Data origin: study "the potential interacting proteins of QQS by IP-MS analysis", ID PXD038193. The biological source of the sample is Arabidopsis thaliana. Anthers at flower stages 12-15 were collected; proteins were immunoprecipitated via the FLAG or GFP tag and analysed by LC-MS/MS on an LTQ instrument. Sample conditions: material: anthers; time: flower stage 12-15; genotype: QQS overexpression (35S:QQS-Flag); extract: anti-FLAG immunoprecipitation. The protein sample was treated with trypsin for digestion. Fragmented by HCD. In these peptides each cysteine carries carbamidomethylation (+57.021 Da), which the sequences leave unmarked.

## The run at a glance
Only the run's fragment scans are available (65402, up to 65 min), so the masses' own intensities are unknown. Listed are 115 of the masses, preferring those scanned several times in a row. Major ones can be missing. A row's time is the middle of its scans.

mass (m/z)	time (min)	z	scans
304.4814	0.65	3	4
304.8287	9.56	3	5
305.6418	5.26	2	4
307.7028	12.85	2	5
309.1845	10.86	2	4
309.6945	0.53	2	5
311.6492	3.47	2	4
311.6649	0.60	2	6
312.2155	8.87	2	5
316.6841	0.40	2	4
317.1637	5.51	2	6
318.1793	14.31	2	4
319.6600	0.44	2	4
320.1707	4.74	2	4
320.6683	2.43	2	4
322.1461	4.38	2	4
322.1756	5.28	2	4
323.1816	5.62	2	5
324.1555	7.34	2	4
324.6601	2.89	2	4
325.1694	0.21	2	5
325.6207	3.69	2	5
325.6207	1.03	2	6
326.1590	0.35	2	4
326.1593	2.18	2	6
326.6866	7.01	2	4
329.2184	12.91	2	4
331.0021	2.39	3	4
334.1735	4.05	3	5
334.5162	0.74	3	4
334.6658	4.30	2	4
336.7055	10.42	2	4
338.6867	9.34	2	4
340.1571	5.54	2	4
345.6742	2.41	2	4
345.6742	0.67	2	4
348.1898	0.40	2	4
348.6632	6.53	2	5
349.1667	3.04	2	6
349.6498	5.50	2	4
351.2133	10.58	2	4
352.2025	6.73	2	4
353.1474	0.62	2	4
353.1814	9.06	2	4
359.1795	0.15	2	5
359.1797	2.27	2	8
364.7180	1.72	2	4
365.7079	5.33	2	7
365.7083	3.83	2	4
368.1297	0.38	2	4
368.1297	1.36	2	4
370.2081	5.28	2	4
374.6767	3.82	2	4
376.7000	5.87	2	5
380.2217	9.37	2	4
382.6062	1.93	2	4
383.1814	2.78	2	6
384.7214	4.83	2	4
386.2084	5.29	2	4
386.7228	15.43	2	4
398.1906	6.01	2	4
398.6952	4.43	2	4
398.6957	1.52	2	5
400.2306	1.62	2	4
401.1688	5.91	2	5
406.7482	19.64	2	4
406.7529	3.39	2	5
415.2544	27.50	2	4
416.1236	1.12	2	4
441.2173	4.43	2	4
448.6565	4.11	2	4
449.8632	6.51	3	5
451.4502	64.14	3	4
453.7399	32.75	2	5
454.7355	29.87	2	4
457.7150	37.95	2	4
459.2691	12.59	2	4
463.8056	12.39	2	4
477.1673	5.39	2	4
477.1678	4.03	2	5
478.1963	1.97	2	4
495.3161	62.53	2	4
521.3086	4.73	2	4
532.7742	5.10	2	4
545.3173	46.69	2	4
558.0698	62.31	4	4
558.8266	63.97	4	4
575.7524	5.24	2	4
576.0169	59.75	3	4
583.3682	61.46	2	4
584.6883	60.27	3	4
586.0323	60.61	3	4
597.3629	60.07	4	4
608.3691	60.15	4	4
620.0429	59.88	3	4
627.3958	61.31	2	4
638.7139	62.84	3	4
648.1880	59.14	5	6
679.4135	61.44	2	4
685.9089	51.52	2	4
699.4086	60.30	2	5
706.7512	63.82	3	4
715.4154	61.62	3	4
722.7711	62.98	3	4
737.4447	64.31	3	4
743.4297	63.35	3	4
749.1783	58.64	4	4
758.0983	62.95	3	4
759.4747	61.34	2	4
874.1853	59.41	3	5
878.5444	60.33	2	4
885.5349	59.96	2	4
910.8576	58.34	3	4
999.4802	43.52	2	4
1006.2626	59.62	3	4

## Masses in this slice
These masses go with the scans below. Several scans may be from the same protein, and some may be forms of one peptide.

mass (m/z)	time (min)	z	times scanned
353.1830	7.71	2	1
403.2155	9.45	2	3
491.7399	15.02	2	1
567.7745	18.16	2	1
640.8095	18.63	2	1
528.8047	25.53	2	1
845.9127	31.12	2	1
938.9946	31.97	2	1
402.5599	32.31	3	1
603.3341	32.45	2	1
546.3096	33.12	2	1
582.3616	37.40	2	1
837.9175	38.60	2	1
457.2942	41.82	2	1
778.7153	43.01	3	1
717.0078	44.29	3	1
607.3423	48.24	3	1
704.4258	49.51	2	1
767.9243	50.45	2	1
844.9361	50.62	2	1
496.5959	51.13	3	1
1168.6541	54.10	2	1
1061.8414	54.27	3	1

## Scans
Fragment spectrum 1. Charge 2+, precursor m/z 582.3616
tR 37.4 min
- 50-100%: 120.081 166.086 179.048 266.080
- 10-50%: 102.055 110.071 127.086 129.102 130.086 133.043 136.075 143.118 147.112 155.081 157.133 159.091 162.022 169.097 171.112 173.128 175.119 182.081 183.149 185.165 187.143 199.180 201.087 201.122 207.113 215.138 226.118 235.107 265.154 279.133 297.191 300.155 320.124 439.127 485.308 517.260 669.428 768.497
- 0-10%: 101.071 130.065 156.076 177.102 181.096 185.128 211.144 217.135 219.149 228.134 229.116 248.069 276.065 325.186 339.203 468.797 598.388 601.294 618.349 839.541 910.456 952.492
Ion assignments:
  147.112 y1
  485.308 y5
  598.388 y6
  669.428 y7
  768.497 y8
  839.541 y9
  468.797 y10++
  171.112 b2
  228.134 b3
  325.186 b4
  129.102 y1-H2O
  130.086 y1-NH3
  143.118 a2
  297.191 a4
Possible sequences:
#1 GIGPAVAIPAAVK - 99%
Protein: 3-ketoacyl-CoA thiolase 2, peroxisomal (PED1, Q56WD9)

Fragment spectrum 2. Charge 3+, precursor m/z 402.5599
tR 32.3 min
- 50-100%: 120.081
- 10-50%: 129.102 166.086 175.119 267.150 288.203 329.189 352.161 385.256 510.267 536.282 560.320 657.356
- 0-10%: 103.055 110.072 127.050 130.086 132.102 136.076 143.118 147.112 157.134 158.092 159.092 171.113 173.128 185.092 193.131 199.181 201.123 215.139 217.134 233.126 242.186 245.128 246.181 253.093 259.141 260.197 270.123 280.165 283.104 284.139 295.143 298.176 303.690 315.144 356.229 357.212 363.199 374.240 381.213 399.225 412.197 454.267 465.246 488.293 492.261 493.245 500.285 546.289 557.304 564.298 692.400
Ion assignments:
  175.119 y1
  288.203 y2
  385.256 y3
  193.131 y3++
  500.285 y4
  557.304 y5
  253.093 b2
  127.050 b2++
  352.161 b3
  465.246 b4
  233.126 b4++
  536.282 b5
  158.092 y1-NH3
  110.072 Imm-H
Possible sequences:
#1 DHVIALGDPLR - 99%
Protein: COP9 signalosome complex subunit 3 (CSN3, Q8W575)

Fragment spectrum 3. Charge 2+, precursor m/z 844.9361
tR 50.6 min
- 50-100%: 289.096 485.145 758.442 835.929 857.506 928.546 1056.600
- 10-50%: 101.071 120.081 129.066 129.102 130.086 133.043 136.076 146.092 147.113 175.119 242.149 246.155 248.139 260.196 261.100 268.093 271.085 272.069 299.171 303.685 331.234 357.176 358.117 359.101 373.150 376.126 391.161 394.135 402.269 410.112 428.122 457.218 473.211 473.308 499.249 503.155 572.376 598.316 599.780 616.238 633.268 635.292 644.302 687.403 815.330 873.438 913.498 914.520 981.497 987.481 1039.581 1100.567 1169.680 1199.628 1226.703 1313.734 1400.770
Ion assignments:
  147.113 y1
  260.196 y2
  331.234 y3
  402.269 y4
  473.308 y5
  572.376 y6
  687.403 y7
  758.442 y8
  857.506 y9
  928.546 y10
  1056.600 y11
  1169.680 y12
  1226.703 y13
  1313.734 y14
  1400.770 y15
  289.096 b2
  376.126 b3
  633.268 b6
  129.102 y1-H2O
  130.086 y1-NH3
  1039.581 y11-NH3
  271.085 b2-H2O
  272.069 b2-NH3
  358.117 b3-H2O
  359.101 b3-NH3
  503.155 b5-NH3
  616.238 b6-NH3
  815.330 b8-NH3
  101.071 a1
  261.100 a2
  835.929 parent-H2O++
  242.149 int LQ
  299.171 int GLQ
  357.176 int AVAD
  133.043 Imm-C(cam)
Possible sequences:
#1 QCSSGLQAVADVAAAIK - 99%
Protein: 3-ketoacyl-CoA thiolase 2, peroxisomal (PED1, Q56WD9) (or a close relative)

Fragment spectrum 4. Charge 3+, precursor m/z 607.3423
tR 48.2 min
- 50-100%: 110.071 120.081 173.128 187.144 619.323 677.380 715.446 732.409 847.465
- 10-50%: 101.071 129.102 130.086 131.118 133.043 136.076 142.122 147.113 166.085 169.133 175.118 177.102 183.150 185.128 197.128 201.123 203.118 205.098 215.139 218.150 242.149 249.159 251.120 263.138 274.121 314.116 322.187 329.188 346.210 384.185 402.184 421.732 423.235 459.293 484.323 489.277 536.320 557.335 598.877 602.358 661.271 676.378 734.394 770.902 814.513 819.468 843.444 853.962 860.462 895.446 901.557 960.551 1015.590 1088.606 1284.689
Ion assignments:
  147.113 y1
  218.150 y2
  346.210 y3
  459.293 y4
  619.323 y5
  732.409 y6
  860.462 y7
  1284.689 y11
  853.962 y15++
  215.139 b2
  536.320 b5
  847.465 b8
  960.551 b9
  1088.606 b10
  129.102 y1-H2O
  130.086 y1-NH3
  201.123 y2-NH3
  843.444 y7-NH3
  197.128 b2-H2O
  187.144 a2
  819.468 a8
  322.187 int ALH
  423.235 int TALH
  101.071 Imm-Q
  110.071 Imm-H
  133.043 Imm-C(cam)
Possible sequences:
#1 LTALHPDVLQLCLQAK - 99%
Protein: COP9 signalosome complex subunit 3 (CSN3, Q8W575)

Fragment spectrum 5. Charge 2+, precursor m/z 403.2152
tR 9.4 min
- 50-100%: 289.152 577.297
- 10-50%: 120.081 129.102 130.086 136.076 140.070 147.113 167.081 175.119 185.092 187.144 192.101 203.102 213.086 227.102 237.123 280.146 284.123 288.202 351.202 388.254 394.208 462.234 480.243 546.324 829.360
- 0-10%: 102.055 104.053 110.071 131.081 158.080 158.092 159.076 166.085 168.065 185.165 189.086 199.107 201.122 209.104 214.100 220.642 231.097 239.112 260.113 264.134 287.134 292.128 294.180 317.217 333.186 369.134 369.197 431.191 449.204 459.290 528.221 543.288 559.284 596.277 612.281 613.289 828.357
Ion assignments:
  147.113 y1
  317.217 y3
  388.254 y4
  459.290 y5
  546.324 y6
  129.102 y1-H2O
  130.086 y1-NH3
  528.221 b6-H2O
  394.208 parent-H2O++
  104.053 Imm-M
Possible sequences:
#1 QMSAAGIK - 90%
Protein: 5-methyltetrahydropteroyltriglutamate--homocysteine methyltransferase 2 (MS2, Q9SRV5)

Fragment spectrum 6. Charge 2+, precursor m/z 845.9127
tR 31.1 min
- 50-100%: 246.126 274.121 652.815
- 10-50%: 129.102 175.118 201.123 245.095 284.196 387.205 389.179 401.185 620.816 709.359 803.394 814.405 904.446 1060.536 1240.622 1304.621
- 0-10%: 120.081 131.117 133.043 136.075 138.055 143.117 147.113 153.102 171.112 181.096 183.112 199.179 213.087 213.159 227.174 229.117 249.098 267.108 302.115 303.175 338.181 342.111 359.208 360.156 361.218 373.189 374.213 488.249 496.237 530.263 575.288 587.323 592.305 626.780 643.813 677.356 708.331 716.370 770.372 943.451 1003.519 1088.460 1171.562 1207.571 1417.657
Ion assignments:
  175.118 y1
  303.175 y2
  374.213 y3
  587.323 y5
  716.370 y6
  803.394 y7
  904.446 y8
  1003.519 y9
  1060.536 y10
  1207.571 y11
  1304.621 y12
  652.815 y12++
  709.359 y13++
  274.121 b2
  387.205 b3
  1240.622 y12-CH4SO
  620.816 y12-CH4SO++
  643.813 y12-H2O++
  677.356 y13-CH4SO++
  133.043 a1
  246.126 a2
  359.208 a3
  143.117 int VA-CO
  171.112 int VA
  183.112 int VT-H2O
  199.179 int LL-CO
  201.123 int VT
  227.174 int LL
  245.095 int PM[Oxidation]
  302.115 int PM[Oxidation]G
  401.185 int PM[Oxidation]GV
Possible sequences:
#1 CLLPM[Oxidation]GVTSENVAQR - 99%
Protein: 3-ketoacyl-CoA thiolase 2, peroxisomal (PED1, Q56WD9)

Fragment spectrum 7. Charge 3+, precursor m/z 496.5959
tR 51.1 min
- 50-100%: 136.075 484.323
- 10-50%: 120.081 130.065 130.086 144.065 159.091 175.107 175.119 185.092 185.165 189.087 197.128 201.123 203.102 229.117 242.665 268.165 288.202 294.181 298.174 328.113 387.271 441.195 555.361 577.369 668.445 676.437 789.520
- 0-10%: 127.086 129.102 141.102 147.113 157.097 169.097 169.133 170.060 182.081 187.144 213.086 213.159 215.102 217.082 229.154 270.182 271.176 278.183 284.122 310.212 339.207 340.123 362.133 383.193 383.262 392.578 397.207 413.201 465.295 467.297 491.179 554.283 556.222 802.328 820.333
Ion assignments:
  175.119 y1
  288.202 y2
  387.271 y3
  484.323 y4
  242.665 y4++
  555.361 y5
  278.183 y5++
  668.445 y6
  217.082 b2
  820.333 b7
  271.176 y2-NH3
  467.297 y4-NH3
  362.133 b3-H2O
  802.328 b7-H2O
  189.087 a2
  141.102 int AP-CO
  169.097 int AP
  169.133 int PV-CO
  185.092 int PD-CO
  185.165 int VL-CO
  197.128 int PV
  201.123 int DL-CO
  213.086 int PD
  213.159 int VL
  229.117 int DL
  268.165 int APV
  310.212 int PVL
  328.113 int PDD
  441.195 int PDDL
  491.179 int YPDD
  554.283 int PDDLL
  136.075 Imm-Y
Possible sequences:
#1 DTYPDDLLAPVLR - 99%
Protein: 3-ketoacyl-CoA thiolase 2, peroxisomal (PED1, Q56WD9)

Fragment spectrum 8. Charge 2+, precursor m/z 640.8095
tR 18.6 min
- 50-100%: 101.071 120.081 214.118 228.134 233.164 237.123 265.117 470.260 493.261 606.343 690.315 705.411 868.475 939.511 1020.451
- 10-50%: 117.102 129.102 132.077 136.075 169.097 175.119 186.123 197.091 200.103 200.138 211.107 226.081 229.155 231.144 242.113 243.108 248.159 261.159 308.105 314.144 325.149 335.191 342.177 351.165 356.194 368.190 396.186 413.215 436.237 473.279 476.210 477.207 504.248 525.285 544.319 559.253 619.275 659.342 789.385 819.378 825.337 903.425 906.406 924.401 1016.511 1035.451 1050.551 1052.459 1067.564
Ion assignments:
  175.119 y1
  473.279 y4
  544.319 y5
  659.342 y6
  819.378 y7
  906.406 y8
  1020.451 y9
  261.159 b2
  233.164 a2
  101.071 Imm-Q
  120.081 Imm-F
Possible sequences:
#1 FINSCDAGQIR - 99%
Protein: COP9 signalosome complex subunit 3 (CSN3, Q8W575)

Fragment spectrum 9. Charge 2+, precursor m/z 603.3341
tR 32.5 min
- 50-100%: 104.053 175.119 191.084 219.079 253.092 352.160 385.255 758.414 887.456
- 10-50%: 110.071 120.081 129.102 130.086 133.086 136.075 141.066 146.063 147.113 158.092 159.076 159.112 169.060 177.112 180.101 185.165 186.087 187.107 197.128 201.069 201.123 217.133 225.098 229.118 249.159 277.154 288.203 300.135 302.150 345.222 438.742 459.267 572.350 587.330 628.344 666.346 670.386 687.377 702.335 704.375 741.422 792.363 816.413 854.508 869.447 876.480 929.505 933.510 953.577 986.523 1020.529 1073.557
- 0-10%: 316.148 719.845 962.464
Same neutral mass as scan 2, in a different charge state and at about the same time. Recurring here: that scan's b2, b3, y1, y2 and y3.
Ion assignments:
  175.119 y1
  288.203 y2
  385.255 y3
  670.386 y6
  741.422 y7
  854.508 y8
  953.577 y9
  253.092 b2
  352.160 b3
  158.092 y1-NH3
  225.098 a2
  110.071 Imm-H
Possible sequences:
#1 DHVIALGDPLR - 99%
Protein: COP9 signalosome complex subunit 3 (CSN3, Q8W575)
Probably co-isolated: MSVEADINGLR (2+), giving b2 219.079, y3 345.222, y4 459.267, y5 572.350, y6 687.377, y7 758.414, y8 887.456, y9 986.523, y10 1073.557

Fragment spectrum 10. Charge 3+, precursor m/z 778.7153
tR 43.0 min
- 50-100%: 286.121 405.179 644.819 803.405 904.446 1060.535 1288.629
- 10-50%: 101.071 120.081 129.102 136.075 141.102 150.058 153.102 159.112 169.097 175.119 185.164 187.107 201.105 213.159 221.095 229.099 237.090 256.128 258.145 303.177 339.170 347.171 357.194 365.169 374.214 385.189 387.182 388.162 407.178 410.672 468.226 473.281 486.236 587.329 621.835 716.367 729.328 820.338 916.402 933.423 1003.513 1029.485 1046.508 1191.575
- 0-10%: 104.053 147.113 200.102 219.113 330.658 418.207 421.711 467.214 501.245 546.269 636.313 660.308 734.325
Against scan 6, this peptide measures about 643.31 Da heavier. The peaks in common include that scan's y2, y3, y5, y6, y7, y8, y9 and y10.
Ion assignments:
  175.119 y1
  303.177 y2
  374.214 y3
  473.281 y4
  587.329 y5
  716.367 y6
  803.405 y7
  904.446 y8
  1003.513 y9
  1060.535 y10
  1191.575 y11
  1288.629 y12
  644.819 y12++
  219.113 b2
  347.171 b3
  418.207 b4
  546.269 b5
  660.308 b6
  820.338 b7
  933.423 b8
  1046.508 b9
  201.105 b2-H2O
  916.402 b8-NH3
  1029.485 b9-NH3
  200.102 int AQ
  229.099 int PM
  258.145 int GVT
  286.121 int PMG
  385.189 int PMGV
  388.162 int NCL
  486.236 int PMGVT
  501.245 int NCLL
  101.071 Imm-Q
  104.053 Imm-M
  120.081 Imm-F
Possible sequences:
#1 FAQAQNCLLPMGVTSENVAQR - 99%
Protein: 3-ketoacyl-CoA thiolase 2, peroxisomal (PED1, Q56WD9)

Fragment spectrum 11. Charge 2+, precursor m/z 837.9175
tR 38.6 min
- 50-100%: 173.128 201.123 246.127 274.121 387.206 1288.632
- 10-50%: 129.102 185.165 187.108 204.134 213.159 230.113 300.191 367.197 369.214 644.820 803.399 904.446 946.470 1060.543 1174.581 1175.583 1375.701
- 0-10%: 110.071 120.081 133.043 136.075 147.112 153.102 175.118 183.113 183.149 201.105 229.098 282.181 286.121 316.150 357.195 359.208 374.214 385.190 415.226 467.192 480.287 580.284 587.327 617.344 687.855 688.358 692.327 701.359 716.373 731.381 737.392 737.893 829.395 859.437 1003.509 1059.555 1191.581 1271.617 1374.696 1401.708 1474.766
Relative to scan 6, the neutral mass is about 15.99 Da lighter. Recurring here: that scan's y1, y3, y5, y6, y7, y8, y9 and y10. Moved by the same mass, divided by the ion's charge: scan 6's y11 to 1191.581, y12 to 1288.632, y12++ to 644.820, y13++ to 701.359.
Ion assignments:
  175.118 y1
  374.214 y3
  587.327 y5
  716.373 y6
  803.399 y7
  904.446 y8
  1003.509 y9
  1060.543 y10
  1191.581 y11
  1288.632 y12
  644.820 y12++
  1401.708 y13
  701.359 y13++
  274.121 b2
  387.206 b3
  1271.617 y12-NH3
  133.043 a1
  246.127 a2
  359.208 a3
  829.395 parent-NH3++
  173.128 int VT-CO
  183.113 int VT-H2O
  201.105 int PM-CO
  201.123 int VT
  229.098 int PM
  286.121 int PMG
  385.190 int PMGV
Possible sequences:
#1 CLLPMGVTSENVAQR - 99%
Protein: 3-ketoacyl-CoA thiolase 2, peroxisomal (PED1, Q56WD9)

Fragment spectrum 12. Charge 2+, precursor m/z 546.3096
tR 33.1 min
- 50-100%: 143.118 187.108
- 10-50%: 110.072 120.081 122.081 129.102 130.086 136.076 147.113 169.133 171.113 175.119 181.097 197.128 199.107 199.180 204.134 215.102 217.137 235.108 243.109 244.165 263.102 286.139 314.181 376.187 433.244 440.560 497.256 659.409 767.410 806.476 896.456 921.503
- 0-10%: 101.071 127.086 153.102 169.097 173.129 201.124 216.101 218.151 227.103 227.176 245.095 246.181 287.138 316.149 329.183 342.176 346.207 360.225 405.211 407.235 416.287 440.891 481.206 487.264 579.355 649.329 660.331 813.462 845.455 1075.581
Ion assignments:
  147.113 y1
  218.151 y2
  346.207 y3
  433.244 y4
  659.409 y6
  806.476 y7
  921.503 y8
  171.113 b2
  286.139 b3
  129.102 y1-H2O
  130.086 y1-NH3
  201.124 y2-NH3
  329.183 y3-NH3
  153.102 b2-H2O
  143.118 a2
  376.187 int DFI
  101.071 Imm-Q
  120.081 Imm-F
Possible sequences:
#1 AVDFIISQAK - 99%
Protein: N-acyl-aliphatic-L-amino acid amidohydrolase (F20D10.340, Q9SZM2)

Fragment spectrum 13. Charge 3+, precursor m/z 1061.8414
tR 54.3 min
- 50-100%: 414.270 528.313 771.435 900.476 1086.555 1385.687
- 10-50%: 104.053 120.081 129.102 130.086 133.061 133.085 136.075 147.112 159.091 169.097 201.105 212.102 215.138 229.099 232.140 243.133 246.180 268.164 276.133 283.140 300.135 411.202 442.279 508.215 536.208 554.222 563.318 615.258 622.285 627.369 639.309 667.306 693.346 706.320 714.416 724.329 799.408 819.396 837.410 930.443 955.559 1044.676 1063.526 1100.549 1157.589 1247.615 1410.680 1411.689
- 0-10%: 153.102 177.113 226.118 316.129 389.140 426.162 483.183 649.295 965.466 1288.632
Ion assignments:
  147.112 y1
  246.180 y2
  414.270 y4
  528.313 y5
  714.416 y7
  771.435 y8
  900.476 y9
  1086.555 y10
  1157.589 y11
  1288.632 y12
  1385.687 y13
  693.346 y13++
  276.133 b3
  554.222 b5
  667.306 b6
  724.329 b7
  837.410 b8
  965.466 b10
  129.102 y1-H2O
  130.086 y1-NH3
  536.208 b5-H2O
  649.295 b6-H2O
  706.320 b7-H2O
  819.396 b8-H2O
  639.309 a6
  169.097 int PA
  201.105 int PM-CO
  212.102 int NP
  215.138 int LE-CO
  229.099 int PM
  243.133 int LE
  268.164 int PAV
  283.140 int NPA
  300.135 int PMA
  316.129 int WE
  426.162 int FYD
  483.183 int GFYD
  615.258 int PMAWE
  104.053 Imm-M
  120.081 Imm-F
  136.075 Imm-Y
  159.091 Imm-W
Possible sequences:
#1 AGFYDIGIGAGLESMTTNPMAWEGSVNPAVK - 99%
Protein: 3-ketoacyl-CoA thiolase 2, peroxisomal (PED1, Q56WD9)

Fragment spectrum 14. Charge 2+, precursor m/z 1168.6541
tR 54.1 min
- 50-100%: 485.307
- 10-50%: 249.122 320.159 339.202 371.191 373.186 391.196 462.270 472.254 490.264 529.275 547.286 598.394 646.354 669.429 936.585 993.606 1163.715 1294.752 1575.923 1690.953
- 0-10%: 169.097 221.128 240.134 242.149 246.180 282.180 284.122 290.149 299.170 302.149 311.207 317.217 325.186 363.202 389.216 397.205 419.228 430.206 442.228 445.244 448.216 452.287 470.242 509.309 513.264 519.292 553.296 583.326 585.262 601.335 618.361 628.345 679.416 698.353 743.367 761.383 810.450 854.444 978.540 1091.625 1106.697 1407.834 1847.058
Compared with scan 1, this peptide measures about 1172.58 Da heavier. The peaks in common include scan 1's y5, y6 and y7.
Ion assignments:
  246.180 y2
  317.217 y3
  485.307 y5
  598.394 y6
  669.429 y7
  936.585 y10
  993.606 y11
  1106.697 y12
  1163.715 y13
  1294.752 y14
  1407.834 y15
  1575.923 y17
  1690.953 y18
  249.122 b2
  320.159 b3
  391.196 b4
  490.264 b5
  547.286 b6
  646.354 b7
  761.383 b8
  302.149 b3-H2O
  373.186 b4-H2O
  472.254 b5-H2O
  529.275 b6-H2O
  628.345 b7-H2O
  743.367 b8-H2O
  221.128 a2
  363.202 a4
  462.270 a5
  519.292 a6
  618.361 a7
  169.097 int PA
  240.134 int PAA
  242.149 int AAV
  282.180 int PAI
  284.122 int DPA
  290.149 int FAA
  299.170 int AAVG
  325.186 int GIGP
  339.202 int IGPA
  371.191 int VGVD
  389.216 int FAAV
  397.205 int DPAI
  452.287 int PAVAI
  470.242 int PAIMG
  583.326 int PAIMGI
Possible sequences:
#1 TFAAVGVDPAIMGIGPAVAIPAAVK - 99%
Protein: 3-ketoacyl-CoA thiolase 2, peroxisomal (PED1, Q56WD9)

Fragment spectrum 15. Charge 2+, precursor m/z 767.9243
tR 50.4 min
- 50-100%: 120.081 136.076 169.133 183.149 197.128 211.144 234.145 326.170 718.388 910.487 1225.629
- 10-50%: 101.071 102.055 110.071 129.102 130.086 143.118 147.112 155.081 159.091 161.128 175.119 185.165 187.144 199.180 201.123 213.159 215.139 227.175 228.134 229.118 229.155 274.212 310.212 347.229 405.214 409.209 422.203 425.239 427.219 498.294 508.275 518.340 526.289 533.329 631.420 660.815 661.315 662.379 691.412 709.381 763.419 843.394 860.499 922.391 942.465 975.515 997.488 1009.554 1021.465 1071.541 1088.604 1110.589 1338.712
Ion assignments:
  147.112 y1
  234.145 y2
  347.229 y3
  533.329 y5
  763.419 y7
  910.487 y8
  1009.554 y9
  1225.629 y11
  1338.712 y12
  718.388 y13++
  197.128 b2
  310.212 b3
  425.239 b4
  526.289 b5
  129.102 y1-H2O
  130.086 y1-NH3
  709.381 y13-H2O++
  508.275 b5-H2O
  1071.541 b10-H2O
  169.133 a2
  498.294 a5
  183.149 int PL-CO
  185.165 int VL-CO
  201.123 int TV
  211.144 int PL
  213.159 int VL
  229.118 int LD
  326.170 int PLD
  427.219 int PLDT
  102.055 Imm-E
  120.081 Imm-F
Possible sequences:
#1 VPLDTVFTESVLSK - 99%
Protein: Gamma-tubulin complex component 3 (GCP3, Q9FG37)

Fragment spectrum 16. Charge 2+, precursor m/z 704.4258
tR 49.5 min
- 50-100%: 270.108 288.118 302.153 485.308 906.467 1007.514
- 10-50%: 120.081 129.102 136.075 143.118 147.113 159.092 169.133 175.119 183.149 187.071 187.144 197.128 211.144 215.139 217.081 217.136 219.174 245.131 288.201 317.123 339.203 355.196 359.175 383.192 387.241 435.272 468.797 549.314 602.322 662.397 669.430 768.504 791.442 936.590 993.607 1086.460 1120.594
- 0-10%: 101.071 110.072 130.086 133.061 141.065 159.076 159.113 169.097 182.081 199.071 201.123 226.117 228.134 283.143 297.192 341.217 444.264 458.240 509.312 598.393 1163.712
Against scan 1, the neutral mass is about 244.13 Da heavier. Shared peaks include scan 1's y1, y5, y6, y7, y8 and y10++.
Ion assignments:
  147.113 y1
  485.308 y5
  598.393 y6
  669.430 y7
  768.504 y8
  936.590 y10
  468.797 y10++
  993.607 y11
  1163.712 y13
  245.131 b2
  302.153 b3
  129.102 y1-H2O
  130.086 y1-NH3
  217.136 a2
  226.117 int GPA
  228.134 int GIG
  339.203 int IGPA
  359.175 int MGIG
Possible sequences:
#1 IMGIGPAVAIPAAVK - 99%
Protein: 3-ketoacyl-CoA thiolase 2, peroxisomal (PED1, Q56WD9)

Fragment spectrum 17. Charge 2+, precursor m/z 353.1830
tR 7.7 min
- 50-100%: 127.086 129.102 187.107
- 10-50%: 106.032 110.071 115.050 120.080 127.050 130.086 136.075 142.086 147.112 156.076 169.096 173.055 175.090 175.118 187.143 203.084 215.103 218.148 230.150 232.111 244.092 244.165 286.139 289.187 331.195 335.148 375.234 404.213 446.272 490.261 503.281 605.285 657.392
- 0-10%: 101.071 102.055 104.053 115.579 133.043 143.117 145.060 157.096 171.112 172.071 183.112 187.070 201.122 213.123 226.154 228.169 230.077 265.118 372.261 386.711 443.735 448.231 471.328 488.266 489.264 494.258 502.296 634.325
Ion assignments:
  147.112 y1
  218.148 y2
  289.187 y3
  404.213 y4
  503.281 y5
  634.325 y6
  203.084 b2
  129.102 y1-H2O
  130.086 y1-NH3
  201.122 y2-NH3
  175.090 a2
  286.139 int VDA
  104.053 Imm-M
Possible sequences:
#1 AMVDAAK - 99%
Protein: 5-methyltetrahydropteroyltriglutamate--homocysteine methyltransferase 2 (MS2, Q9SRV5)

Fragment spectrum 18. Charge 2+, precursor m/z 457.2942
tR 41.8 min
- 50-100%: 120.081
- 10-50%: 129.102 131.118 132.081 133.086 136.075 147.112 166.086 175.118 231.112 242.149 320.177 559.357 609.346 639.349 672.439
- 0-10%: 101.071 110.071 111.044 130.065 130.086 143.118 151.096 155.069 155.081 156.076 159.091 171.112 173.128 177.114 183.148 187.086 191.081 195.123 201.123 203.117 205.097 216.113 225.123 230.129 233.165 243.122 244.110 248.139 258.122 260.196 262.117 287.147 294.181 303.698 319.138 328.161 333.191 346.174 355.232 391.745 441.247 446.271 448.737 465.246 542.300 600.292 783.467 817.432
Ion assignments:
  175.118 y1
  446.271 y4
  559.357 y5
  672.439 y6
  242.149 b2
  355.232 b3
  783.467 y7-NH3
  391.745 y7-H2O++
  225.123 b2-NH3
  101.071 Imm-Q
Possible sequences:
#1 LQLLSALR - 95%
Protein: Gamma-tubulin complex component 3 (GCP3, Q9FG37)

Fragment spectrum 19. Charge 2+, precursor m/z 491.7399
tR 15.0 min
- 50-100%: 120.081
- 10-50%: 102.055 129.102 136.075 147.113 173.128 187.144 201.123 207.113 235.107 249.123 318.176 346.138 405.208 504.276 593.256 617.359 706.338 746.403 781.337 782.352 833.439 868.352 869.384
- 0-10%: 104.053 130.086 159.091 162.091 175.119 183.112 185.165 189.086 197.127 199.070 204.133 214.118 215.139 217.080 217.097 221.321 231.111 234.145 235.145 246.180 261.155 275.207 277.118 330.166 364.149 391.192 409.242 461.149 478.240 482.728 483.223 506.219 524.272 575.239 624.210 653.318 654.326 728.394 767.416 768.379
Ion assignments:
  147.113 y1
  246.180 y2
  409.242 y3
  524.272 y4
  653.318 y5
  782.352 y6
  869.384 y7
  201.123 b2
  330.166 b3
  129.102 y1-H2O
  130.086 y1-NH3
  183.112 b2-H2O
  173.128 a2
  482.728 parent-H2O++
  483.223 parent-NH3++
  461.149 int SEED
  102.055 Imm-E
  136.075 Imm-Y
Possible sequences:
#1 ISEEDYVK - 99%
Protein: 5-methyltetrahydropteroyltriglutamate--homocysteine methyltransferase 2 (MS2, Q9SRV5)

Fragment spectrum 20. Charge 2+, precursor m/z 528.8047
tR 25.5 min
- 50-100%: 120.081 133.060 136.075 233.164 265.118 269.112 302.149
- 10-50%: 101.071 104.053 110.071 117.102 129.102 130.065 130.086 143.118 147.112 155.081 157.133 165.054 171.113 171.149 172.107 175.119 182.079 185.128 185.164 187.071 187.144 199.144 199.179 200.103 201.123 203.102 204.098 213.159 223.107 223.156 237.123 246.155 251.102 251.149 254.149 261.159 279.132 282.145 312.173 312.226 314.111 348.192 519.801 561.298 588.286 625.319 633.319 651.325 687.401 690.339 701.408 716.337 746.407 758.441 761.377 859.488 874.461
Against scan 3, the neutral mass is about 632.26 Da lighter. Recurring here: that scan's y1, y7 and y8.
Ion assignments:
  147.112 y1
  687.401 y7
  758.441 y8
  200.103 b2
  129.102 y1-H2O
  130.086 y1-NH3
  282.145 b3-NH3
  101.071 a1
  172.107 a2
  519.801 parent-H2O++
Possible sequences:
#1 QAVADVAAAIK - 60%
Protein: 3-ketoacyl-CoA thiolase 2, peroxisomal (PED1, Q56WD9) (or a close relative), if the peptide is right

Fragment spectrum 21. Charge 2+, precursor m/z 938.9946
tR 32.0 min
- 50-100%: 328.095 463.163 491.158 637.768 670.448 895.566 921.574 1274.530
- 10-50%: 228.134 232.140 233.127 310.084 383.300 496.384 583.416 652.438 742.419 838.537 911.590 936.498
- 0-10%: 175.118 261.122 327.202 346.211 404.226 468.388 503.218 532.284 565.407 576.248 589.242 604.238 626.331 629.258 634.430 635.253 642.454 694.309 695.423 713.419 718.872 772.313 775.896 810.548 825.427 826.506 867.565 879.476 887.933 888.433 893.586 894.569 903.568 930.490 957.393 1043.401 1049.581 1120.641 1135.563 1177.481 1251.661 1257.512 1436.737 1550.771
Ion assignments:
  175.118 y1
  404.226 y4
  532.284 y6
  742.419 y8
  879.476 y9
  936.498 y10
  1049.581 y11
  1251.661 y13
  1436.737 y16
  718.872 y16++
  1550.771 y17
  775.896 y17++
  825.427 y18++
  228.134 b2
  327.202 b3
  1135.563 b12
Possible sequences:
#1 INVNGGAMAIGHPLGATGAR - 90%
Protein: 3-ketoacyl-CoA thiolase 2, peroxisomal (PED1, Q56WD9)

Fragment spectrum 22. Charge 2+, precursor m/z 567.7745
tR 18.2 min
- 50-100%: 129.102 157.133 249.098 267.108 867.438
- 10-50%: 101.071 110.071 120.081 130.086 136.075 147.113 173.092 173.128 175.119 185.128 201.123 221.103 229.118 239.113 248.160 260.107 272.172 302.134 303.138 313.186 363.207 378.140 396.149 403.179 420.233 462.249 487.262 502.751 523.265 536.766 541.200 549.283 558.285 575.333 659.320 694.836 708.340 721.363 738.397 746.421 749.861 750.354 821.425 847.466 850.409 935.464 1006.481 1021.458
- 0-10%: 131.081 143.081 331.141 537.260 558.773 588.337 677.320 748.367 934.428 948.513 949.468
Ion assignments:
  175.119 y1
  462.249 y4
  575.333 y5
  738.397 y6
  867.438 y7
  502.751 y8++
  267.108 b2
  396.149 b3
  721.363 y6-NH3
  850.409 y7-NH3
  249.098 b2-H2O
  378.140 b3-H2O
  541.200 b4-H2O
  239.113 a2
  110.071 Imm-H
  136.075 Imm-Y
Possible sequences:
#1 EHEYIGMVR at M+1 - 90%
Protein: Geranylgeranyl diphosphate reductase, chloroplastic (CHLP, Q9CA67)
Probably co-isolated: ALQAGTSHNLGQNFSR (3+), giving b2 185.128, b3 313.186, y4 523.265, y6 708.340, y7 821.425, y8 935.464

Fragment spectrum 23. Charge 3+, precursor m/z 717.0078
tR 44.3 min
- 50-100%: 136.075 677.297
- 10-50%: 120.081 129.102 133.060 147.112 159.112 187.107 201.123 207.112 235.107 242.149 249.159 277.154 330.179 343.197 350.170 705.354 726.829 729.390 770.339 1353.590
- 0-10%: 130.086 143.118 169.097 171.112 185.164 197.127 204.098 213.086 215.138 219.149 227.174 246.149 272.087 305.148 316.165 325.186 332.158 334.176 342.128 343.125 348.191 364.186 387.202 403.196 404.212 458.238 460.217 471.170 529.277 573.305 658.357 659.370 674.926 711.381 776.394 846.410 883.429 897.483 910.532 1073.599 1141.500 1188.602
Ion assignments:
  147.112 y1
  404.212 y4
  770.339 y8
  883.429 y9
  1141.500 y11
  1353.590 y13
  677.297 y13++
  726.829 y14++
  187.107 b2
  350.170 b3
  129.102 y1-H2O
  130.086 y1-NH3
  169.097 b2-H2O
  332.158 b3-H2O
  159.112 a2
  143.118 int IG-CO
  171.112 int IG
  197.127 int VP
  201.123 int LS
  207.112 int SF-CO
  213.086 int PD
  235.107 int SF
  249.159 int YL-CO
  277.154 int YL
  316.165 int SFV-H2O
  330.179 int LSF-H2O
  334.176 int SFV
  342.128 int PDE
  348.191 int LSF
  364.186 int YLS
  471.170 int PDEE
  120.081 Imm-F
  136.075 Imm-Y
Possible sequences:
#1 SVYLSFVPDEEIGGHDGAEK - 90%
Protein: N-acyl-aliphatic-L-amino acid amidohydrolase (F20D10.340, Q9SZM2)

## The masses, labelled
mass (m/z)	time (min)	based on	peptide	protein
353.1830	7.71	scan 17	AMVDAAK	MS2
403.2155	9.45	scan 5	QMSAAGIK	MS2
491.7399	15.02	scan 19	ISEEDYVK	MS2
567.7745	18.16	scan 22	EHEYIGMVR at M+1	CHLP
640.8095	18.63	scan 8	FINSCDAGQIR	CSN3
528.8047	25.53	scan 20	QAVADVAAAIK (uncertain)	PED1 (or a close relative), if the peptide is right
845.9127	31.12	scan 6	CLLPM[Oxidation]GVTSENVAQR	PED1
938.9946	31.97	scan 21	INVNGGAMAIGHPLGATGAR	PED1
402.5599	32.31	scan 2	DHVIALGDPLR	CSN3
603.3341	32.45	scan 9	DHVIALGDPLR	CSN3
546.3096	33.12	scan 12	AVDFIISQAK	F20D10.340
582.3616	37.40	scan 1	GIGPAVAIPAAVK	PED1
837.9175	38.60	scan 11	CLLPMGVTSENVAQR	PED1
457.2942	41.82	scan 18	LQLLSALR	GCP3
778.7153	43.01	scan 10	FAQAQNCLLPMGVTSENVAQR	PED1
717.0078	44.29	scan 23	SVYLSFVPDEEIGGHDGAEK	F20D10.340
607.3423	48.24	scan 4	LTALHPDVLQLCLQAK	CSN3
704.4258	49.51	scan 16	IMGIGPAVAIPAAVK	PED1
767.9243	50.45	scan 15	VPLDTVFTESVLSK	GCP3
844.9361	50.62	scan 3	QCSSGLQAVADVAAAIK	PED1 (or a close relative)
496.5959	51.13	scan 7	DTYPDDLLAPVLR	PED1
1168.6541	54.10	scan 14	TFAAVGVDPAIMGIGPAVAIPAAVK	PED1
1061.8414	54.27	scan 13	AGFYDIGIGAGLESMTTNPMAWEGSVNPAVK	PED1

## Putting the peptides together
- Scans 1, 3, 6, 7, 10, 11, 13, 14, 16 and 21: 9 peptides of 3-ketoacyl-CoA thiolase 2, peroxisomal (PED1, Q56WD9). These scans cover residues 72-84, 137-184, 186-206, 322-346 and 382-401 of its 462 residues. 1 of the peptides could also come from a close relative. Scan 20 may belong here too.
- Scans 2, 4, 8 and 9: 3 peptides of COP9 signalosome complex subunit 3 (CSN3, Q8W575). These scans cover residues 89-99, 114-124 and 143-158 of its 429 residues.
- Scans 5, 17 and 19: 3 peptides of 5-methyltetrahydropteroyltriglutamate--homocysteine methyltransferase 2 (MS2, Q9SRV5). These scans cover residues 48-55, 458-465 and 749-755 of its 765 residues.
- Scans 12 and 23: 2 peptides of N-acyl-aliphatic-L-amino acid amidohydrolase (F20D10.340, Q9SZM2). These scans cover residues 46-55 and 150-169 of its 753 residues.
- Scans 15 and 18: 2 peptides of Gamma-tubulin complex component 3 (GCP3, Q9FG37). These scans cover residues 588-601 and 645-652 of its 838 residues.